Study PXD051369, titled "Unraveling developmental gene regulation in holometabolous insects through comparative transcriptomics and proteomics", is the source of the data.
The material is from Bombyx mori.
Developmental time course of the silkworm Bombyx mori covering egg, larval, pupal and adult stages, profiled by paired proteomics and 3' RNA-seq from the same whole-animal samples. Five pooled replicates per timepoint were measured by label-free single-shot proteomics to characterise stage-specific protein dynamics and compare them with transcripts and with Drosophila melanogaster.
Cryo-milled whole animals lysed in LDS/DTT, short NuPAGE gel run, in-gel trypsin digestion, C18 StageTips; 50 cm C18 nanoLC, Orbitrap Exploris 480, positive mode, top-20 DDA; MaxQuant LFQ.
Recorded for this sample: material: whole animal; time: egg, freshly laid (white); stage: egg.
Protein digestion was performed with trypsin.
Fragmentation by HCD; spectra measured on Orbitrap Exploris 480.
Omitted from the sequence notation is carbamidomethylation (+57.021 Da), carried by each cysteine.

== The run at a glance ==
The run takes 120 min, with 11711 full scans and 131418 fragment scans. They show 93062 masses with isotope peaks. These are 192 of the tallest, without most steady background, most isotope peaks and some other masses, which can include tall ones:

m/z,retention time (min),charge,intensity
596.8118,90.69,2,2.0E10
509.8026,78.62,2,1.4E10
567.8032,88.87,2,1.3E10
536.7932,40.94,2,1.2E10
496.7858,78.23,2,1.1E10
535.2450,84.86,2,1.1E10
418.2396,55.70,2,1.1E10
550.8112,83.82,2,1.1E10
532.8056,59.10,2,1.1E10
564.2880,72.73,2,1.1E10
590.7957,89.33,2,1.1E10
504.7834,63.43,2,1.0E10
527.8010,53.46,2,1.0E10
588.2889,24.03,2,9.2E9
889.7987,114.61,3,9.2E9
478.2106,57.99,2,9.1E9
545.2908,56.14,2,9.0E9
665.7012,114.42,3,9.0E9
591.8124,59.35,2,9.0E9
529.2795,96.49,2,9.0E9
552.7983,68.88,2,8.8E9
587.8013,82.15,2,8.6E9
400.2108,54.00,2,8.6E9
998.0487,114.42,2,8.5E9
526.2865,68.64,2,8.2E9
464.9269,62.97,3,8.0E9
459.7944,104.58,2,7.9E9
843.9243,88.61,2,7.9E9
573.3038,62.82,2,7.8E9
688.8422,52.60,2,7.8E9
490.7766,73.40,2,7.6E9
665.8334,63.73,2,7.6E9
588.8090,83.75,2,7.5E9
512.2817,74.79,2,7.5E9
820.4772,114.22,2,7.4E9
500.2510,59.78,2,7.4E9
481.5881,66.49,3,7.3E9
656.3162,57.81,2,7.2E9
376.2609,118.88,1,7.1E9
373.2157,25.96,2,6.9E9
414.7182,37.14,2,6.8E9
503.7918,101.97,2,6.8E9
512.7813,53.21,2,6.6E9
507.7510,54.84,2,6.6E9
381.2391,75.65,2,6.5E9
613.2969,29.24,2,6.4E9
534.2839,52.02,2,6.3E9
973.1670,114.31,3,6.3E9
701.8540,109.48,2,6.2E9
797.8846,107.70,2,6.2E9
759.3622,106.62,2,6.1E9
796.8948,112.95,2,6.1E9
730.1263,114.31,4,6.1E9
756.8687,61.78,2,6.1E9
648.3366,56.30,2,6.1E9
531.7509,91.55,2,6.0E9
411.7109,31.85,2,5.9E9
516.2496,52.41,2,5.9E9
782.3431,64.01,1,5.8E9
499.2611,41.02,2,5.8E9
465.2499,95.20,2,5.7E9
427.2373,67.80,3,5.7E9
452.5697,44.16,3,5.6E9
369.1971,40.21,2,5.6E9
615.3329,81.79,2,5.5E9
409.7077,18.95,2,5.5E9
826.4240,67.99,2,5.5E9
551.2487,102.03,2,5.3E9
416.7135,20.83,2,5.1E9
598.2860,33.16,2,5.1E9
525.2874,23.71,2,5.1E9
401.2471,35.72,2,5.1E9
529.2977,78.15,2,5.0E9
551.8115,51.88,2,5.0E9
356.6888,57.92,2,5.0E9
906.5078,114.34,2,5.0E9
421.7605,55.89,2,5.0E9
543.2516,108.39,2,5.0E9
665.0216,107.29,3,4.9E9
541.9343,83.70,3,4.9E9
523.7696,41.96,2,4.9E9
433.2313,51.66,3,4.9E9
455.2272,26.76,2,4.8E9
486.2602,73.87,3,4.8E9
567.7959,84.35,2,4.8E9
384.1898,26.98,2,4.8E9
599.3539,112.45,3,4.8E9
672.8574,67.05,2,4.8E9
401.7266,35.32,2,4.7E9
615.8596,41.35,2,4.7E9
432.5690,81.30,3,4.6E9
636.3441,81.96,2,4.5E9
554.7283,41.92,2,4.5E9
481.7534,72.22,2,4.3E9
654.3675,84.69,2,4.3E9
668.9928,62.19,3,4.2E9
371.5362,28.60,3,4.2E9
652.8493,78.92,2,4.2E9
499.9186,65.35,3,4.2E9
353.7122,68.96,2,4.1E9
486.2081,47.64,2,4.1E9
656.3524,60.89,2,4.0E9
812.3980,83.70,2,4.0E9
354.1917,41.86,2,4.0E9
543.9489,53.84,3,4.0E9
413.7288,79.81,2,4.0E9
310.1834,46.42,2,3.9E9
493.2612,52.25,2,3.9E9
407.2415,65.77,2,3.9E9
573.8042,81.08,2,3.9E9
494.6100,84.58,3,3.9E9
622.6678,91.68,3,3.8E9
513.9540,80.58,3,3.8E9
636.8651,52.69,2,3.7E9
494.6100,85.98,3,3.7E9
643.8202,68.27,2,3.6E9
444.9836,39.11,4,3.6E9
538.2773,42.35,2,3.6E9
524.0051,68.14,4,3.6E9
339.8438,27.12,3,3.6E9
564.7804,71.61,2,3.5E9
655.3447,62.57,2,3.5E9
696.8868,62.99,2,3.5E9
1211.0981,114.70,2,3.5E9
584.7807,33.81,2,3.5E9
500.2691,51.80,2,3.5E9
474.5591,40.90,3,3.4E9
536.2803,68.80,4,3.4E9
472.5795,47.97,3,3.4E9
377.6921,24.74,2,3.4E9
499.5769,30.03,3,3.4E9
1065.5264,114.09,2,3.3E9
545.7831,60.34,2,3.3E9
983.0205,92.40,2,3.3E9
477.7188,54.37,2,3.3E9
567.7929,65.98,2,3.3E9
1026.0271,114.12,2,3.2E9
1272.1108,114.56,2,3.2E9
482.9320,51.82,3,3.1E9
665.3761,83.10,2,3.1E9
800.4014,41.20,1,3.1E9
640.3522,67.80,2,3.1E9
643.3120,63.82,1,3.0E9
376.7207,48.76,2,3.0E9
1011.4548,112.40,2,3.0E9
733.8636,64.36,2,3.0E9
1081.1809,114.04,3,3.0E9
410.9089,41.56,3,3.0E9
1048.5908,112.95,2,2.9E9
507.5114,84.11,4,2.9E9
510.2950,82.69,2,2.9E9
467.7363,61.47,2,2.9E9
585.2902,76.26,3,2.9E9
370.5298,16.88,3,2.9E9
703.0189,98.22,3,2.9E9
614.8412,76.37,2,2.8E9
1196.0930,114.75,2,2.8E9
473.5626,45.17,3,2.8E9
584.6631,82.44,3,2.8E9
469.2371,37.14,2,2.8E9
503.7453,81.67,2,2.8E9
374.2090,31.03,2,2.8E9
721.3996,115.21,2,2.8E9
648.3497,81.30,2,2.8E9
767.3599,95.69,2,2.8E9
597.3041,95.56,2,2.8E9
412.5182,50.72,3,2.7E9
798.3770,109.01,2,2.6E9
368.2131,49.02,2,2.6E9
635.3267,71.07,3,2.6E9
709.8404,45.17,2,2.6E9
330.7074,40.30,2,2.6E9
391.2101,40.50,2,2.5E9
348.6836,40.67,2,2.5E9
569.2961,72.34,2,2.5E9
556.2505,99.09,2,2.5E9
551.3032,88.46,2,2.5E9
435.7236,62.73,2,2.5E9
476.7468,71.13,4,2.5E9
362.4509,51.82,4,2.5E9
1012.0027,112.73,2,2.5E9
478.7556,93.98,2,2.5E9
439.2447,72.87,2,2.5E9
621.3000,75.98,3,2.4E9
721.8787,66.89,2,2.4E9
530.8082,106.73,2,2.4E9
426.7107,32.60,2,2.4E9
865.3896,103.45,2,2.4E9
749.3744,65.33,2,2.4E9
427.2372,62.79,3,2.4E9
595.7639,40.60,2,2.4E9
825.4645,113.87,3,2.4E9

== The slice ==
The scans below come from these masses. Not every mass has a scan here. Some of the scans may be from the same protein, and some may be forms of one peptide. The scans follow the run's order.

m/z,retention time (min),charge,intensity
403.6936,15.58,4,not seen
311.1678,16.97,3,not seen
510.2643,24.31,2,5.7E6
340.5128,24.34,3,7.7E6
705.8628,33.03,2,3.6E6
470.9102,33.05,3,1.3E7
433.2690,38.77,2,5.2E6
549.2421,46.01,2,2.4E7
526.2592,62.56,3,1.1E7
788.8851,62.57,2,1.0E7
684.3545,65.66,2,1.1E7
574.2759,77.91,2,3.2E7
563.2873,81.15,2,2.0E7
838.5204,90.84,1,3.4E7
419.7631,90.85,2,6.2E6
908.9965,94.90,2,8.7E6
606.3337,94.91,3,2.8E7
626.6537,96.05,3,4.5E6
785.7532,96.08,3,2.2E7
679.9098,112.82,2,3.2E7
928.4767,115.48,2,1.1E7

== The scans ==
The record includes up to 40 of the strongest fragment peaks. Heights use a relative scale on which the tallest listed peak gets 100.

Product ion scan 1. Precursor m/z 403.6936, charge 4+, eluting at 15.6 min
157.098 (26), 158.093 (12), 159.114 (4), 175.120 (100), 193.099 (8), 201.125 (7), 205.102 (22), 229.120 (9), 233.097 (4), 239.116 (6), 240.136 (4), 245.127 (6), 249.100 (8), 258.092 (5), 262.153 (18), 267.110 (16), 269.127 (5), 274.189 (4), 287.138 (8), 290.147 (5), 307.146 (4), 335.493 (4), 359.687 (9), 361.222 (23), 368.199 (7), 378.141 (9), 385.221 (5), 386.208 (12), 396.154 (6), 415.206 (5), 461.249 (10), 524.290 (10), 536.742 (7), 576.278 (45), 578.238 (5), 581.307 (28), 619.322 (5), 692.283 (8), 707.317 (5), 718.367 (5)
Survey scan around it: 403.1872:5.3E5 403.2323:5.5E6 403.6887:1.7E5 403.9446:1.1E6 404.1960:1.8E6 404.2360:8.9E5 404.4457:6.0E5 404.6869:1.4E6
Rank 1: no peptide assigned

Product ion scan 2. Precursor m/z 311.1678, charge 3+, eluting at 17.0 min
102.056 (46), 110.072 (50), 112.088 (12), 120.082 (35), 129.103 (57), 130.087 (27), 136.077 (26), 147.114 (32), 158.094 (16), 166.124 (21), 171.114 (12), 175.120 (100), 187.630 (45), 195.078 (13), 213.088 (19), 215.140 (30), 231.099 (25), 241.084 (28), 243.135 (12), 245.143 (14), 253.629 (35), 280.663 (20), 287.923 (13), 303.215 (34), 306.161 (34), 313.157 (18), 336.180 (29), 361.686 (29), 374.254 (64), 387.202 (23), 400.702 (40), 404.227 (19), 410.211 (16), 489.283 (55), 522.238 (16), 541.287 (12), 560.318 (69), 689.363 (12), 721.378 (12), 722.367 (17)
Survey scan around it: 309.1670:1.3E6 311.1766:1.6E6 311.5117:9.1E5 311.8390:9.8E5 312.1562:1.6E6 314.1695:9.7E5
Rank 1: LEEADAKR
Estimated confidence: almost certain, 99%
Interpreted peaks: {"immonium E": 102.056, "immonium R-NH3": 112.088, "y1-NH3": 158.094, "y1": 175.120, "y3++": 187.630, "a2": 215.140, "b2": 243.135, "y4++": 245.143, "y5++": 280.663, "y2": 303.215, "y6-H2O++": 336.180, "y3": 374.254, "y7-H2O++": 400.702, "y4": 489.283, "y5": 560.318, "y6": 689.363}

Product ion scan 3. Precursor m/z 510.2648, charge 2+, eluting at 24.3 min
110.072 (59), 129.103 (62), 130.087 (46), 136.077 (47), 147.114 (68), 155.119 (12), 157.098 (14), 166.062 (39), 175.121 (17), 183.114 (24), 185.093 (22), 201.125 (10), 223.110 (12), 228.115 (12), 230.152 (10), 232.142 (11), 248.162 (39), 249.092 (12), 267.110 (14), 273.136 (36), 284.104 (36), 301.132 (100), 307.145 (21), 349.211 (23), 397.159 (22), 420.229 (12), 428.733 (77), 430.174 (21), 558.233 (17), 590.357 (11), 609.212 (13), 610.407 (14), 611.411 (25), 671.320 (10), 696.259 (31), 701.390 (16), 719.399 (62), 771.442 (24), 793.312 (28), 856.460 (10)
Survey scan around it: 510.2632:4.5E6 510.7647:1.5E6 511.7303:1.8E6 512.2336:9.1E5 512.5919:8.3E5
Rank 1: YHEQLTTK
Estimated confidence: almost certain, 99%
Interpreted peaks: {"immonium H": 110.072, "y1-H2O": 129.103, "y1-NH3": 130.087, "immonium Y": 136.077, "y1": 147.114, "y2-H2O": 230.152, "y2": 248.162, "int. HE": 267.110, "a2": 273.136, "b2": 301.132, "y3": 349.211, "y7++": 428.733, "b3": 430.174, "b4": 558.233, "y5": 590.357, "b5": 671.320, "y6-H2O": 701.390, "y6": 719.399, "y7": 856.460}

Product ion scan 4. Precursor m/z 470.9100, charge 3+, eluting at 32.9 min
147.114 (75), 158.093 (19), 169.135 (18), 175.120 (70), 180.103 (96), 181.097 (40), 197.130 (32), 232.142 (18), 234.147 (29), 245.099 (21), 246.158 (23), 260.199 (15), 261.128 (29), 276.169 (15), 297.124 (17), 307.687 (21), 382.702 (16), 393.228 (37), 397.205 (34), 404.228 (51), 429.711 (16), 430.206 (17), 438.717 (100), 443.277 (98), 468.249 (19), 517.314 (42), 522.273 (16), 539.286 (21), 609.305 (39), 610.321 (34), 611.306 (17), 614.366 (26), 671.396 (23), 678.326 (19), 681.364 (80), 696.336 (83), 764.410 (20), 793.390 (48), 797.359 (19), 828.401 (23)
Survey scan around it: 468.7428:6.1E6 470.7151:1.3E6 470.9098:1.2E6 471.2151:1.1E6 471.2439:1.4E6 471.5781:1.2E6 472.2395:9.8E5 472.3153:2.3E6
Rank 1: NNRPEEGPLQTR
Estimated confidence: almost certain, 99%
Interpreted peaks: {"y1-NH3": 158.093, "y1": 175.120, "y2": 276.169, "y5++": 307.687, "y3": 404.228, "y4": 517.314, "y5": 614.366, "b7": 797.359}
Probable co-eluting peptide: IM(ox)AAAAYSK (2+, m/z 471.24): y1 147.114, y2 234.147, b2 261.128, y4 468.249, y5 539.286, y6 610.321, y7 681.364, y8 828.401

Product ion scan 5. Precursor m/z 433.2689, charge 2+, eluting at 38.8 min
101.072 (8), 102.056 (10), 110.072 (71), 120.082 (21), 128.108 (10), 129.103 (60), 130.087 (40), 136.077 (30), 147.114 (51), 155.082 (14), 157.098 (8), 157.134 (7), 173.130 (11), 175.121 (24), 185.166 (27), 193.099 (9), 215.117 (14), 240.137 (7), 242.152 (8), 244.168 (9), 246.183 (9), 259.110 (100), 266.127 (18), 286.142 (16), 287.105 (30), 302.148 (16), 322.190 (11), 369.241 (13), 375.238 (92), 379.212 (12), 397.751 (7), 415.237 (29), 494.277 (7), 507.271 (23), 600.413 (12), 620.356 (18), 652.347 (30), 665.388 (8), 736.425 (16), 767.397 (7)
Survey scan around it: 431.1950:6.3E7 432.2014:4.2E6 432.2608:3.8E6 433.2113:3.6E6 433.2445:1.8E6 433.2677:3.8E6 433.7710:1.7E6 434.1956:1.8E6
Rank 1: AGHLQLVK
Estimated confidence: almost certain, 99%
Interpreted peaks: {"a2": 101.072, "immonium H": 110.072, "y1-H2O": 129.103, "y1-NH3": 130.087, "y1": 147.114, "y4++": 244.168, "y2": 246.183, "b3": 266.127, "y6++": 369.241, "b4": 379.212, "y7++": 397.751, "b5": 507.271, "y5": 600.413, "b6": 620.356}

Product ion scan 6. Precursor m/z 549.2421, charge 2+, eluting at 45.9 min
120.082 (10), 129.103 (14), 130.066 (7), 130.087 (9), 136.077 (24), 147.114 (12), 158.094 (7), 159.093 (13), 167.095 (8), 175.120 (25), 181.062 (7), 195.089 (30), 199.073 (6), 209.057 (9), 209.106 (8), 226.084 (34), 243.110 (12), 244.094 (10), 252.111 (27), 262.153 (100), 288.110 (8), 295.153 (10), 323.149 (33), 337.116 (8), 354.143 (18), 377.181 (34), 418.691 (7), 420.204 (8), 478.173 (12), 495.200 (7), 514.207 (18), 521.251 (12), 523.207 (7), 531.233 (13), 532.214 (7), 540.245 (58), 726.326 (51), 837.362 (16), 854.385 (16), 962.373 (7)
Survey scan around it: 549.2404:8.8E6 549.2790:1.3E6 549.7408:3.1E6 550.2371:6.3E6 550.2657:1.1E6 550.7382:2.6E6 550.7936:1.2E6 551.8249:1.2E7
Rank 1: ENQWYDSR
Estimated confidence: highly likely, 90%
Interpreted peaks: {"immonium Y": 136.077, "y1-NH3": 158.094, "immonium W": 159.093, "y1": 175.120, "b2-H2O": 226.084, "int. NQ": 243.110, "b2": 244.094, "y2": 262.153, "b3-H2O": 354.143, "y3": 377.181, "y6-H2O++": 418.691, "y4": 540.245, "y5": 726.326, "y6-NH3": 837.362, "y6": 854.385}

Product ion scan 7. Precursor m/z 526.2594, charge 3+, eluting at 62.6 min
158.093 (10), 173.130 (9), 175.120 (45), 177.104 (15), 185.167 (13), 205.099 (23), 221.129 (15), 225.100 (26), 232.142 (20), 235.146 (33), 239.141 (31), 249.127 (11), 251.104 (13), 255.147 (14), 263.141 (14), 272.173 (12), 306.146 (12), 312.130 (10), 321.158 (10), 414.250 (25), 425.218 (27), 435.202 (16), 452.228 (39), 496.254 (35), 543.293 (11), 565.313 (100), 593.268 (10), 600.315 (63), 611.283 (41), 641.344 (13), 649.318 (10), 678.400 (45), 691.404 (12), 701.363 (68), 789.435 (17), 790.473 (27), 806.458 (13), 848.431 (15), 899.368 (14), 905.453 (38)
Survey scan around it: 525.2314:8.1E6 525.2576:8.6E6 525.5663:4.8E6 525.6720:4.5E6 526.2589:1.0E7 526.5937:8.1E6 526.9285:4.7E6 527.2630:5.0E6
Rank 1: HSSLADCQIINYR
Estimated confidence: almost certain, 99%
Interpreted peaks: {"y1-NH3": 158.093, "y1": 175.120, "b2": 225.100, "b6++": 306.146, "b3": 312.130, "y2-NH3": 321.158, "b4": 425.218, "y3-NH3": 435.202, "y3": 452.228, "b5": 496.254, "y4": 565.313, "b6-H2O": 593.268, "b6": 611.283, "y5": 678.400, "y6-NH3": 789.435, "y6": 806.458, "b8": 899.368}

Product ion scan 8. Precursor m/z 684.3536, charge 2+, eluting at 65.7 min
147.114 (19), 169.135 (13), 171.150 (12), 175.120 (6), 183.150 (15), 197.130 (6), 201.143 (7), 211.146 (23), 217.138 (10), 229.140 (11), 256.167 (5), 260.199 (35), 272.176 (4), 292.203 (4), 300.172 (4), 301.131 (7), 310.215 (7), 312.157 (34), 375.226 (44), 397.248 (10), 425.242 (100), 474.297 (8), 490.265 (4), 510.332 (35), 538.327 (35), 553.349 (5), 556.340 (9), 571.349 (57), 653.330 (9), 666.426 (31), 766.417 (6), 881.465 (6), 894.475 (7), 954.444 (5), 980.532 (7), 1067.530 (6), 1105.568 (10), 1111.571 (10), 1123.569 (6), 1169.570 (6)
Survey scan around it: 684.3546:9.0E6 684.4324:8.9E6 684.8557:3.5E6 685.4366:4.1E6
Rank 1: VVGAM(ox)QLYSVER
Estimated confidence: highly likely, 90%
Interpreted peaks: {"a2": 171.150, "y1": 175.120, "b3": 256.167, "y4": 490.265, "y5": 653.330, "y6": 766.417, "y7": 894.475, "y10-CH4SO": 1105.568, "y10": 1169.570}

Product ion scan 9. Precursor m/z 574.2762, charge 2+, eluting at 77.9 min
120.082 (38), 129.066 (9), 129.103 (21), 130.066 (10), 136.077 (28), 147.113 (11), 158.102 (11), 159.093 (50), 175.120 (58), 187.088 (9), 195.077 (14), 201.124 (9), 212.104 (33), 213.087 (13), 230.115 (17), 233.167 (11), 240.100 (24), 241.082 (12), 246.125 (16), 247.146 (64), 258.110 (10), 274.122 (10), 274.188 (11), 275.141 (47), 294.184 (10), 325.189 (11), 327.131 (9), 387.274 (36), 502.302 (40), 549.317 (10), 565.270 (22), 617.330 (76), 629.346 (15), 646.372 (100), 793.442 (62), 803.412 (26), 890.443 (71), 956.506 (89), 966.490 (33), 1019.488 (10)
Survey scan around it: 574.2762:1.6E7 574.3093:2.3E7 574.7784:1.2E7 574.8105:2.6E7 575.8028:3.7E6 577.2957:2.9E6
Rank 1: QESWDDLVR
Estimated confidence: almost certain, 99%
Interpreted peaks: {"immonium W": 159.093, "y1": 175.120, "a2": 230.115, "b2-H2O": 240.100, "b2-NH3": 241.082, "int. SW-CO": 246.125, "b2": 258.110, "int. SW": 274.122, "y2": 274.188, "b3-H2O": 327.131, "y3": 387.274, "y4": 502.302, "p-H2O++": 565.270, "y5": 617.330, "y6": 803.412, "y7": 890.443, "y8": 1019.488}

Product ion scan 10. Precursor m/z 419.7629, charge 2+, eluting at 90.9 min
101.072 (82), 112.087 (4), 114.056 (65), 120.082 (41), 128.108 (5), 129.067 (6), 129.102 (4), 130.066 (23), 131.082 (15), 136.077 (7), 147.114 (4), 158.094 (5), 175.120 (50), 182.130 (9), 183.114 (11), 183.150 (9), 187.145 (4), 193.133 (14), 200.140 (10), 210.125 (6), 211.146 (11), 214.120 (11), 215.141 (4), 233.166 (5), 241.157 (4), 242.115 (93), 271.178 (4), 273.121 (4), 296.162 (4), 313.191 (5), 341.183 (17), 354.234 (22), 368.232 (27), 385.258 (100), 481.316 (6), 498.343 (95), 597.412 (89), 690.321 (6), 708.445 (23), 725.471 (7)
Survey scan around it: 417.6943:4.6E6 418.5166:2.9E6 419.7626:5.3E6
Rank 1: (ac)-AQVLPIR
Estimated confidence: almost certain, 99%
Interpreted peaks: {"immonium Q": 101.072, "immonium R-NH3": 112.087, "b1": 114.056, "y1-NH3": 158.094, "y1": 175.120, "int. LP-CO": 183.150, "int. LP": 211.146, "a2": 214.120, "b2": 242.115, "y2-NH3": 271.178, "a3": 313.191, "b3": 341.183, "y3-NH3": 368.232, "y3": 385.258, "y4-NH3": 481.316, "y4": 498.343, "y5": 597.412, "y6-NH3": 708.445, "y6": 725.471}

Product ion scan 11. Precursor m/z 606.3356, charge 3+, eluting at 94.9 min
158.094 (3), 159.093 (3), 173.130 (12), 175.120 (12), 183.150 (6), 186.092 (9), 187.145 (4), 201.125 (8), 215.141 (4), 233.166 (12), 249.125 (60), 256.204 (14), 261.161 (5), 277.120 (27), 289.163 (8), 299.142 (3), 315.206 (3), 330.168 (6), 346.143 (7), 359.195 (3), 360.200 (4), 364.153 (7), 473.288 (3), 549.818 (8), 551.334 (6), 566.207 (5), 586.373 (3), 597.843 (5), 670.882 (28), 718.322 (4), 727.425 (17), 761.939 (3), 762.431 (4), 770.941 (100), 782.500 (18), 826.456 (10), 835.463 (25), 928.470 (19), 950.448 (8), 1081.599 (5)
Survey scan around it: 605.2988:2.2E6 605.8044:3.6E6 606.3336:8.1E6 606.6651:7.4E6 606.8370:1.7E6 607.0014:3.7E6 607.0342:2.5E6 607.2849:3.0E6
Rank 1: FESLELCRPVLLQGR
Estimated confidence: almost certain, 99%
Interpreted peaks: {"y1-NH3": 158.094, "int. SL-CO": 173.130, "y1": 175.120, "int. SL": 201.125, "a2": 249.125, "b2": 277.120, "int. ESL": 330.168, "b3-H2O": 346.143, "y3": 360.200, "b3": 364.153, "y4": 473.288, "y9++": 549.818, "y5": 586.373, "y10-NH3++": 597.843, "y11++": 670.882, "y12++": 727.425, "y13-H2O++": 761.939, "y13-NH3++": 762.431, "y13++": 770.941, "y7": 782.500, "y14-H2O++": 826.456, "y14++": 835.463, "y9-NH3": 1081.599}

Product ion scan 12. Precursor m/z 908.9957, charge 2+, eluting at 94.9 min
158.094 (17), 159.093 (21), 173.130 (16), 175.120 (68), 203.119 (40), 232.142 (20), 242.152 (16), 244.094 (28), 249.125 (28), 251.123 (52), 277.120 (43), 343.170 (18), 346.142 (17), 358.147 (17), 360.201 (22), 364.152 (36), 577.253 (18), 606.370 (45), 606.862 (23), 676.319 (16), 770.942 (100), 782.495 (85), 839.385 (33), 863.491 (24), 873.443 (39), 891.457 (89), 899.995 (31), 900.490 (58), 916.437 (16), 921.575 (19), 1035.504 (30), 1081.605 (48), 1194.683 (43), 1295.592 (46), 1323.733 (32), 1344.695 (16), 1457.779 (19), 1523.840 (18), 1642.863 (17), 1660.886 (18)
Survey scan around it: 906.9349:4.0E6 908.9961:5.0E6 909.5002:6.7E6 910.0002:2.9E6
Same neutral mass as scan 11, at another charge and at about the same time. Shared peaks include that scan's b2, b3, y1, y3, y7 and y13++.
Rank 1: FESLELCRPVLLQGR
Estimated confidence: almost certain, 99%
Interpreted peaks: {"y1-NH3": 158.094, "y1": 175.120, "y2": 232.142, "int. LQ": 242.152, "a2": 249.125, "b2": 277.120, "y3-NH3": 343.170, "b3-H2O": 346.142, "y3": 360.201, "b3": 364.152, "y13++": 770.942, "y7": 782.495, "p-H2O++": 899.995, "p-NH3++": 900.490, "y8-NH3": 921.575, "b8": 1035.504, "y9-NH3": 1081.605, "y10-NH3": 1194.683, "y11-NH3": 1323.733, "b11": 1344.695, "b12": 1457.779, "y13-NH3": 1523.840, "b14": 1642.863}
Probable co-eluting peptide: FMQDPMEVYVDDEAK (2+, m/z 908.90): y5 577.253, y6 676.319, y7 839.385, y11 1295.592

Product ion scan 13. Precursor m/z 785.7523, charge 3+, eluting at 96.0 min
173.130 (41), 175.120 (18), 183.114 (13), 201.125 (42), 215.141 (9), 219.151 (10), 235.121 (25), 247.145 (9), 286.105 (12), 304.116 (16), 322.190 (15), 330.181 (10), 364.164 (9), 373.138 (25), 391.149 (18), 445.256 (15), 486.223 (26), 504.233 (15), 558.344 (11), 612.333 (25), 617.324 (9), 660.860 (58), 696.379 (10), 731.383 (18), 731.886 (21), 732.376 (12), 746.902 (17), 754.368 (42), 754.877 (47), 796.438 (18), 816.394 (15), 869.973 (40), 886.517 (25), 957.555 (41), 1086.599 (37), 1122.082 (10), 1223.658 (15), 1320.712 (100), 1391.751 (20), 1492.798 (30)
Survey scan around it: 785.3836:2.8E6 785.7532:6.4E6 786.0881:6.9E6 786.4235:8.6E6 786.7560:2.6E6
Rank 1: ISSDTIFVTAPHEATGGIIGVNR
Estimated confidence: almost certain, 99%
Interpreted peaks: {"a2": 173.130, "y1": 175.120, "b2-H2O": 183.114, "b2": 201.125, "int. TI": 215.141, "int. FV-CO": 219.151, "int. PH": 235.121, "int. FV": 247.145, "int. SDT-H2O": 286.105, "int. SDT": 304.116, "int. PHE": 364.164, "int. SSDT": 391.149, "y4": 445.256, "b5-H2O": 486.223, "b5": 504.233, "y5": 558.344, "y12++": 612.333, "b6": 617.324, "y13++": 660.860, "y14++": 696.379, "y15++": 746.902, "y16++": 796.438, "y17++": 869.973, "y9": 886.517, "y10": 957.555, "y11": 1086.599, "y12": 1223.658, "y13": 1320.712, "y14": 1391.751, "y15": 1492.798}

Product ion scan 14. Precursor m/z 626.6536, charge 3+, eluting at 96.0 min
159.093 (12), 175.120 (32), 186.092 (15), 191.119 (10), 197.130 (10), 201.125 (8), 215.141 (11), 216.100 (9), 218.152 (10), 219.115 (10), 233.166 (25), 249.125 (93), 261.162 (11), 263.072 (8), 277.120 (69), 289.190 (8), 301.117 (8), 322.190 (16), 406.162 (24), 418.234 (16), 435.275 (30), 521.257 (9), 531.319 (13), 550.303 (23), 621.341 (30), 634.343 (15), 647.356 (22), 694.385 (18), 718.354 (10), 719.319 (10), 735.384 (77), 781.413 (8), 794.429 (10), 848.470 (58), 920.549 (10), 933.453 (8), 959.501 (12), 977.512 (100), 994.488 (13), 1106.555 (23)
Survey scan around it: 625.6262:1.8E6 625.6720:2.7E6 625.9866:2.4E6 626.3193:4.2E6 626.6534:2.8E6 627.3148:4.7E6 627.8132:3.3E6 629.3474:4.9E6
Rank 1: KFNMLFTN(deam)GQYIEAAK with an M+2 precursor
Estimated confidence: highly likely, 85%
Other candidates: something else (less likely, 15%)
Interpreted peaks: {"y2-NH3": 201.125, "y2": 218.152, "y3": 289.190, "y4": 418.234, "b4": 521.257, "y5": 531.319, "b5": 634.343, "y6": 694.385, "b6": 781.413, "y9": 994.488}

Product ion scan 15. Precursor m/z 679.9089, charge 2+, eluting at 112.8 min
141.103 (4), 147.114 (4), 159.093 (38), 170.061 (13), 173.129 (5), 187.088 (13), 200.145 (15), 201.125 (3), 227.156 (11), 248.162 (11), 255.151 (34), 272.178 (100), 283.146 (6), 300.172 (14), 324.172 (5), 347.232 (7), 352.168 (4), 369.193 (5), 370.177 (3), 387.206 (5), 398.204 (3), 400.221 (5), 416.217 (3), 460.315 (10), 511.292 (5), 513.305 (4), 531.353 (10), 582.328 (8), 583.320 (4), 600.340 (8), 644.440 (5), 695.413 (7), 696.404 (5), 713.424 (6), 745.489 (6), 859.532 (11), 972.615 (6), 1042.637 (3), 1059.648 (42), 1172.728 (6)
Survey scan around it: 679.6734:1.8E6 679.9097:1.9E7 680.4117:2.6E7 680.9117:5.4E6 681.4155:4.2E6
Rank 1: WISLNTLALVTK
Estimated confidence: almost certain, 99%
Interpreted peaks: {"y1": 147.114, "immonium W": 159.093, "int. IS-CO": 173.129, "int. IS": 201.125, "y2": 248.162, "a2": 272.178, "b2": 300.172, "y3": 347.232, "b3-H2O": 369.193, "b3": 387.206, "int. NTLA": 400.221, "int. SLNT": 416.217, "y4": 460.315, "y5": 531.353, "y6": 644.440, "y7": 745.489, "y8": 859.532, "y9": 972.615, "y10": 1059.648, "y11": 1172.728}

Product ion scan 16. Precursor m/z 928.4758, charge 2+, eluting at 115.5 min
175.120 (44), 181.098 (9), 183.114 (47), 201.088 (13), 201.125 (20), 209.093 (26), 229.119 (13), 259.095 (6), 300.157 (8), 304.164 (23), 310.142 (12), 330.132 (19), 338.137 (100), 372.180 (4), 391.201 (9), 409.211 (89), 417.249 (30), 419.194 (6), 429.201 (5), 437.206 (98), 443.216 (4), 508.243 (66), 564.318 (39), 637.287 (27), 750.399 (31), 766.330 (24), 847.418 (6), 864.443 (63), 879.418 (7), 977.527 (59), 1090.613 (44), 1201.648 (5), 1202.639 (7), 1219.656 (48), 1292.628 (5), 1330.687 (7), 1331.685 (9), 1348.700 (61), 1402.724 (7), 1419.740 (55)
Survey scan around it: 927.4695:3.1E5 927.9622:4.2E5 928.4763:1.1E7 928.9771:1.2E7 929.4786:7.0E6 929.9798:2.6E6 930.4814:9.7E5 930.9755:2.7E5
Rank 1: (pyro)-QPEVAEELLNWFLER
Estimated confidence: highly likely, 90%
Interpreted peaks: {"y1": 175.120, "a2": 181.098, "int. AE": 201.088, "int. EV-CO": 201.125, "b2": 209.093, "int. EV": 229.119, "int. EE": 259.095, "int. EVA": 300.157, "y2": 304.164, "a3": 310.142, "int. AEE": 330.132, "b3": 338.137, "int. EEL": 372.180, "a4": 409.211, "y3": 417.249, "b4-H2O": 419.194, "int. EVAE": 429.201, "b4": 437.206, "int. AEEL": 443.216, "b5": 508.243, "y4": 564.318, "b6": 637.287, "y5": 750.399, "b7": 766.330, "y6-NH3": 847.418, "y6": 864.443, "b8": 879.418, "y7": 977.527, "y8": 1090.613, "y9-H2O": 1201.648, "y9-NH3": 1202.639, "y9": 1219.656, "b11": 1292.628, "y10-H2O": 1330.687, "y10-H2O iso1": 1331.685, "y10": 1348.700, "y11": 1419.740}

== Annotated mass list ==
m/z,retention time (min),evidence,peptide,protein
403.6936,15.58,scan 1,unknown,-
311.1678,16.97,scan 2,LEEADAKR,Clathrin heavy chain (A0A8R2GAS2)
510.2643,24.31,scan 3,YHEQLTTK,Clathrin heavy chain (A0A8R2GAS2)
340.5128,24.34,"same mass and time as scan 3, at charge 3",YHEQLTTK,Clathrin heavy chain (A0A8R2GAS2)
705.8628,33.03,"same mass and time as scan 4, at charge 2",NNRPEEGPLQTR,Clathrin heavy chain (A0A8R2GAS2)
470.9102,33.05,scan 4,NNRPEEGPLQTR,Clathrin heavy chain (A0A8R2GAS2)
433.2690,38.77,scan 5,AGHLQLVK,Clathrin heavy chain (A0A8R2GAS2)
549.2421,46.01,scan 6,ENQWYDSR,Clathrin heavy chain (A0A8R2GAS2)
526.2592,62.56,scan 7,HSSLADCQIINYR,Clathrin heavy chain (A0A8R2GAS2)
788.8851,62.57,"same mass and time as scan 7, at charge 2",HSSLADCQIINYR,Clathrin heavy chain (A0A8R2GAS2)
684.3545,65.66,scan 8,VVGAM(ox)QLYSVER,Clathrin heavy chain (A0A8R2GAS2)
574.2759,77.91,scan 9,QESWDDLVR,Clathrin heavy chain (A0A8R2GAS2)
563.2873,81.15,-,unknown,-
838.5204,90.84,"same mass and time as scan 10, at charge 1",(ac)-AQVLPIR,Clathrin heavy chain (A0A8R2GAS2)
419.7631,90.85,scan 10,(ac)-AQVLPIR,Clathrin heavy chain (A0A8R2GAS2)
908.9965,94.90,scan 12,FESLELCRPVLLQGR,Clathrin heavy chain (A0A8R2GAS2)
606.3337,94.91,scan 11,FESLELCRPVLLQGR,Clathrin heavy chain (A0A8R2GAS2)
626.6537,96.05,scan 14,KFNMLFTN(deam)GQYIEAAK with an M+2 precursor,Clathrin heavy chain (A0A8R2GAS2)
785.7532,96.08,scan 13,ISSDTIFVTAPHEATGGIIGVNR,Clathrin heavy chain (A0A8R2GAS2)
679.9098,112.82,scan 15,WISLNTLALVTK,Clathrin heavy chain (A0A8R2GAS2)
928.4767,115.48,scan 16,(pyro)-QPEVAEELLNWFLER,Clathrin heavy chain (A0A8R2GAS2)

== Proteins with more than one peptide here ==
- Scans 2, 3, 4, 5, 6, 7, 8, 9, 10, 11, 12, 13, 14, 15 and 16: 14 peptides of Clathrin heavy chain (100233163, A0A8R2GAS2). These scans cover residues 2-8, 119-130, 151-163, 183-194, 304-326, 373-388, 436-450, 578-589, 695-702, 902-909, 1153-1161, 1448-1455, 1552-1566 and 1619-1626 of its 1681 residues.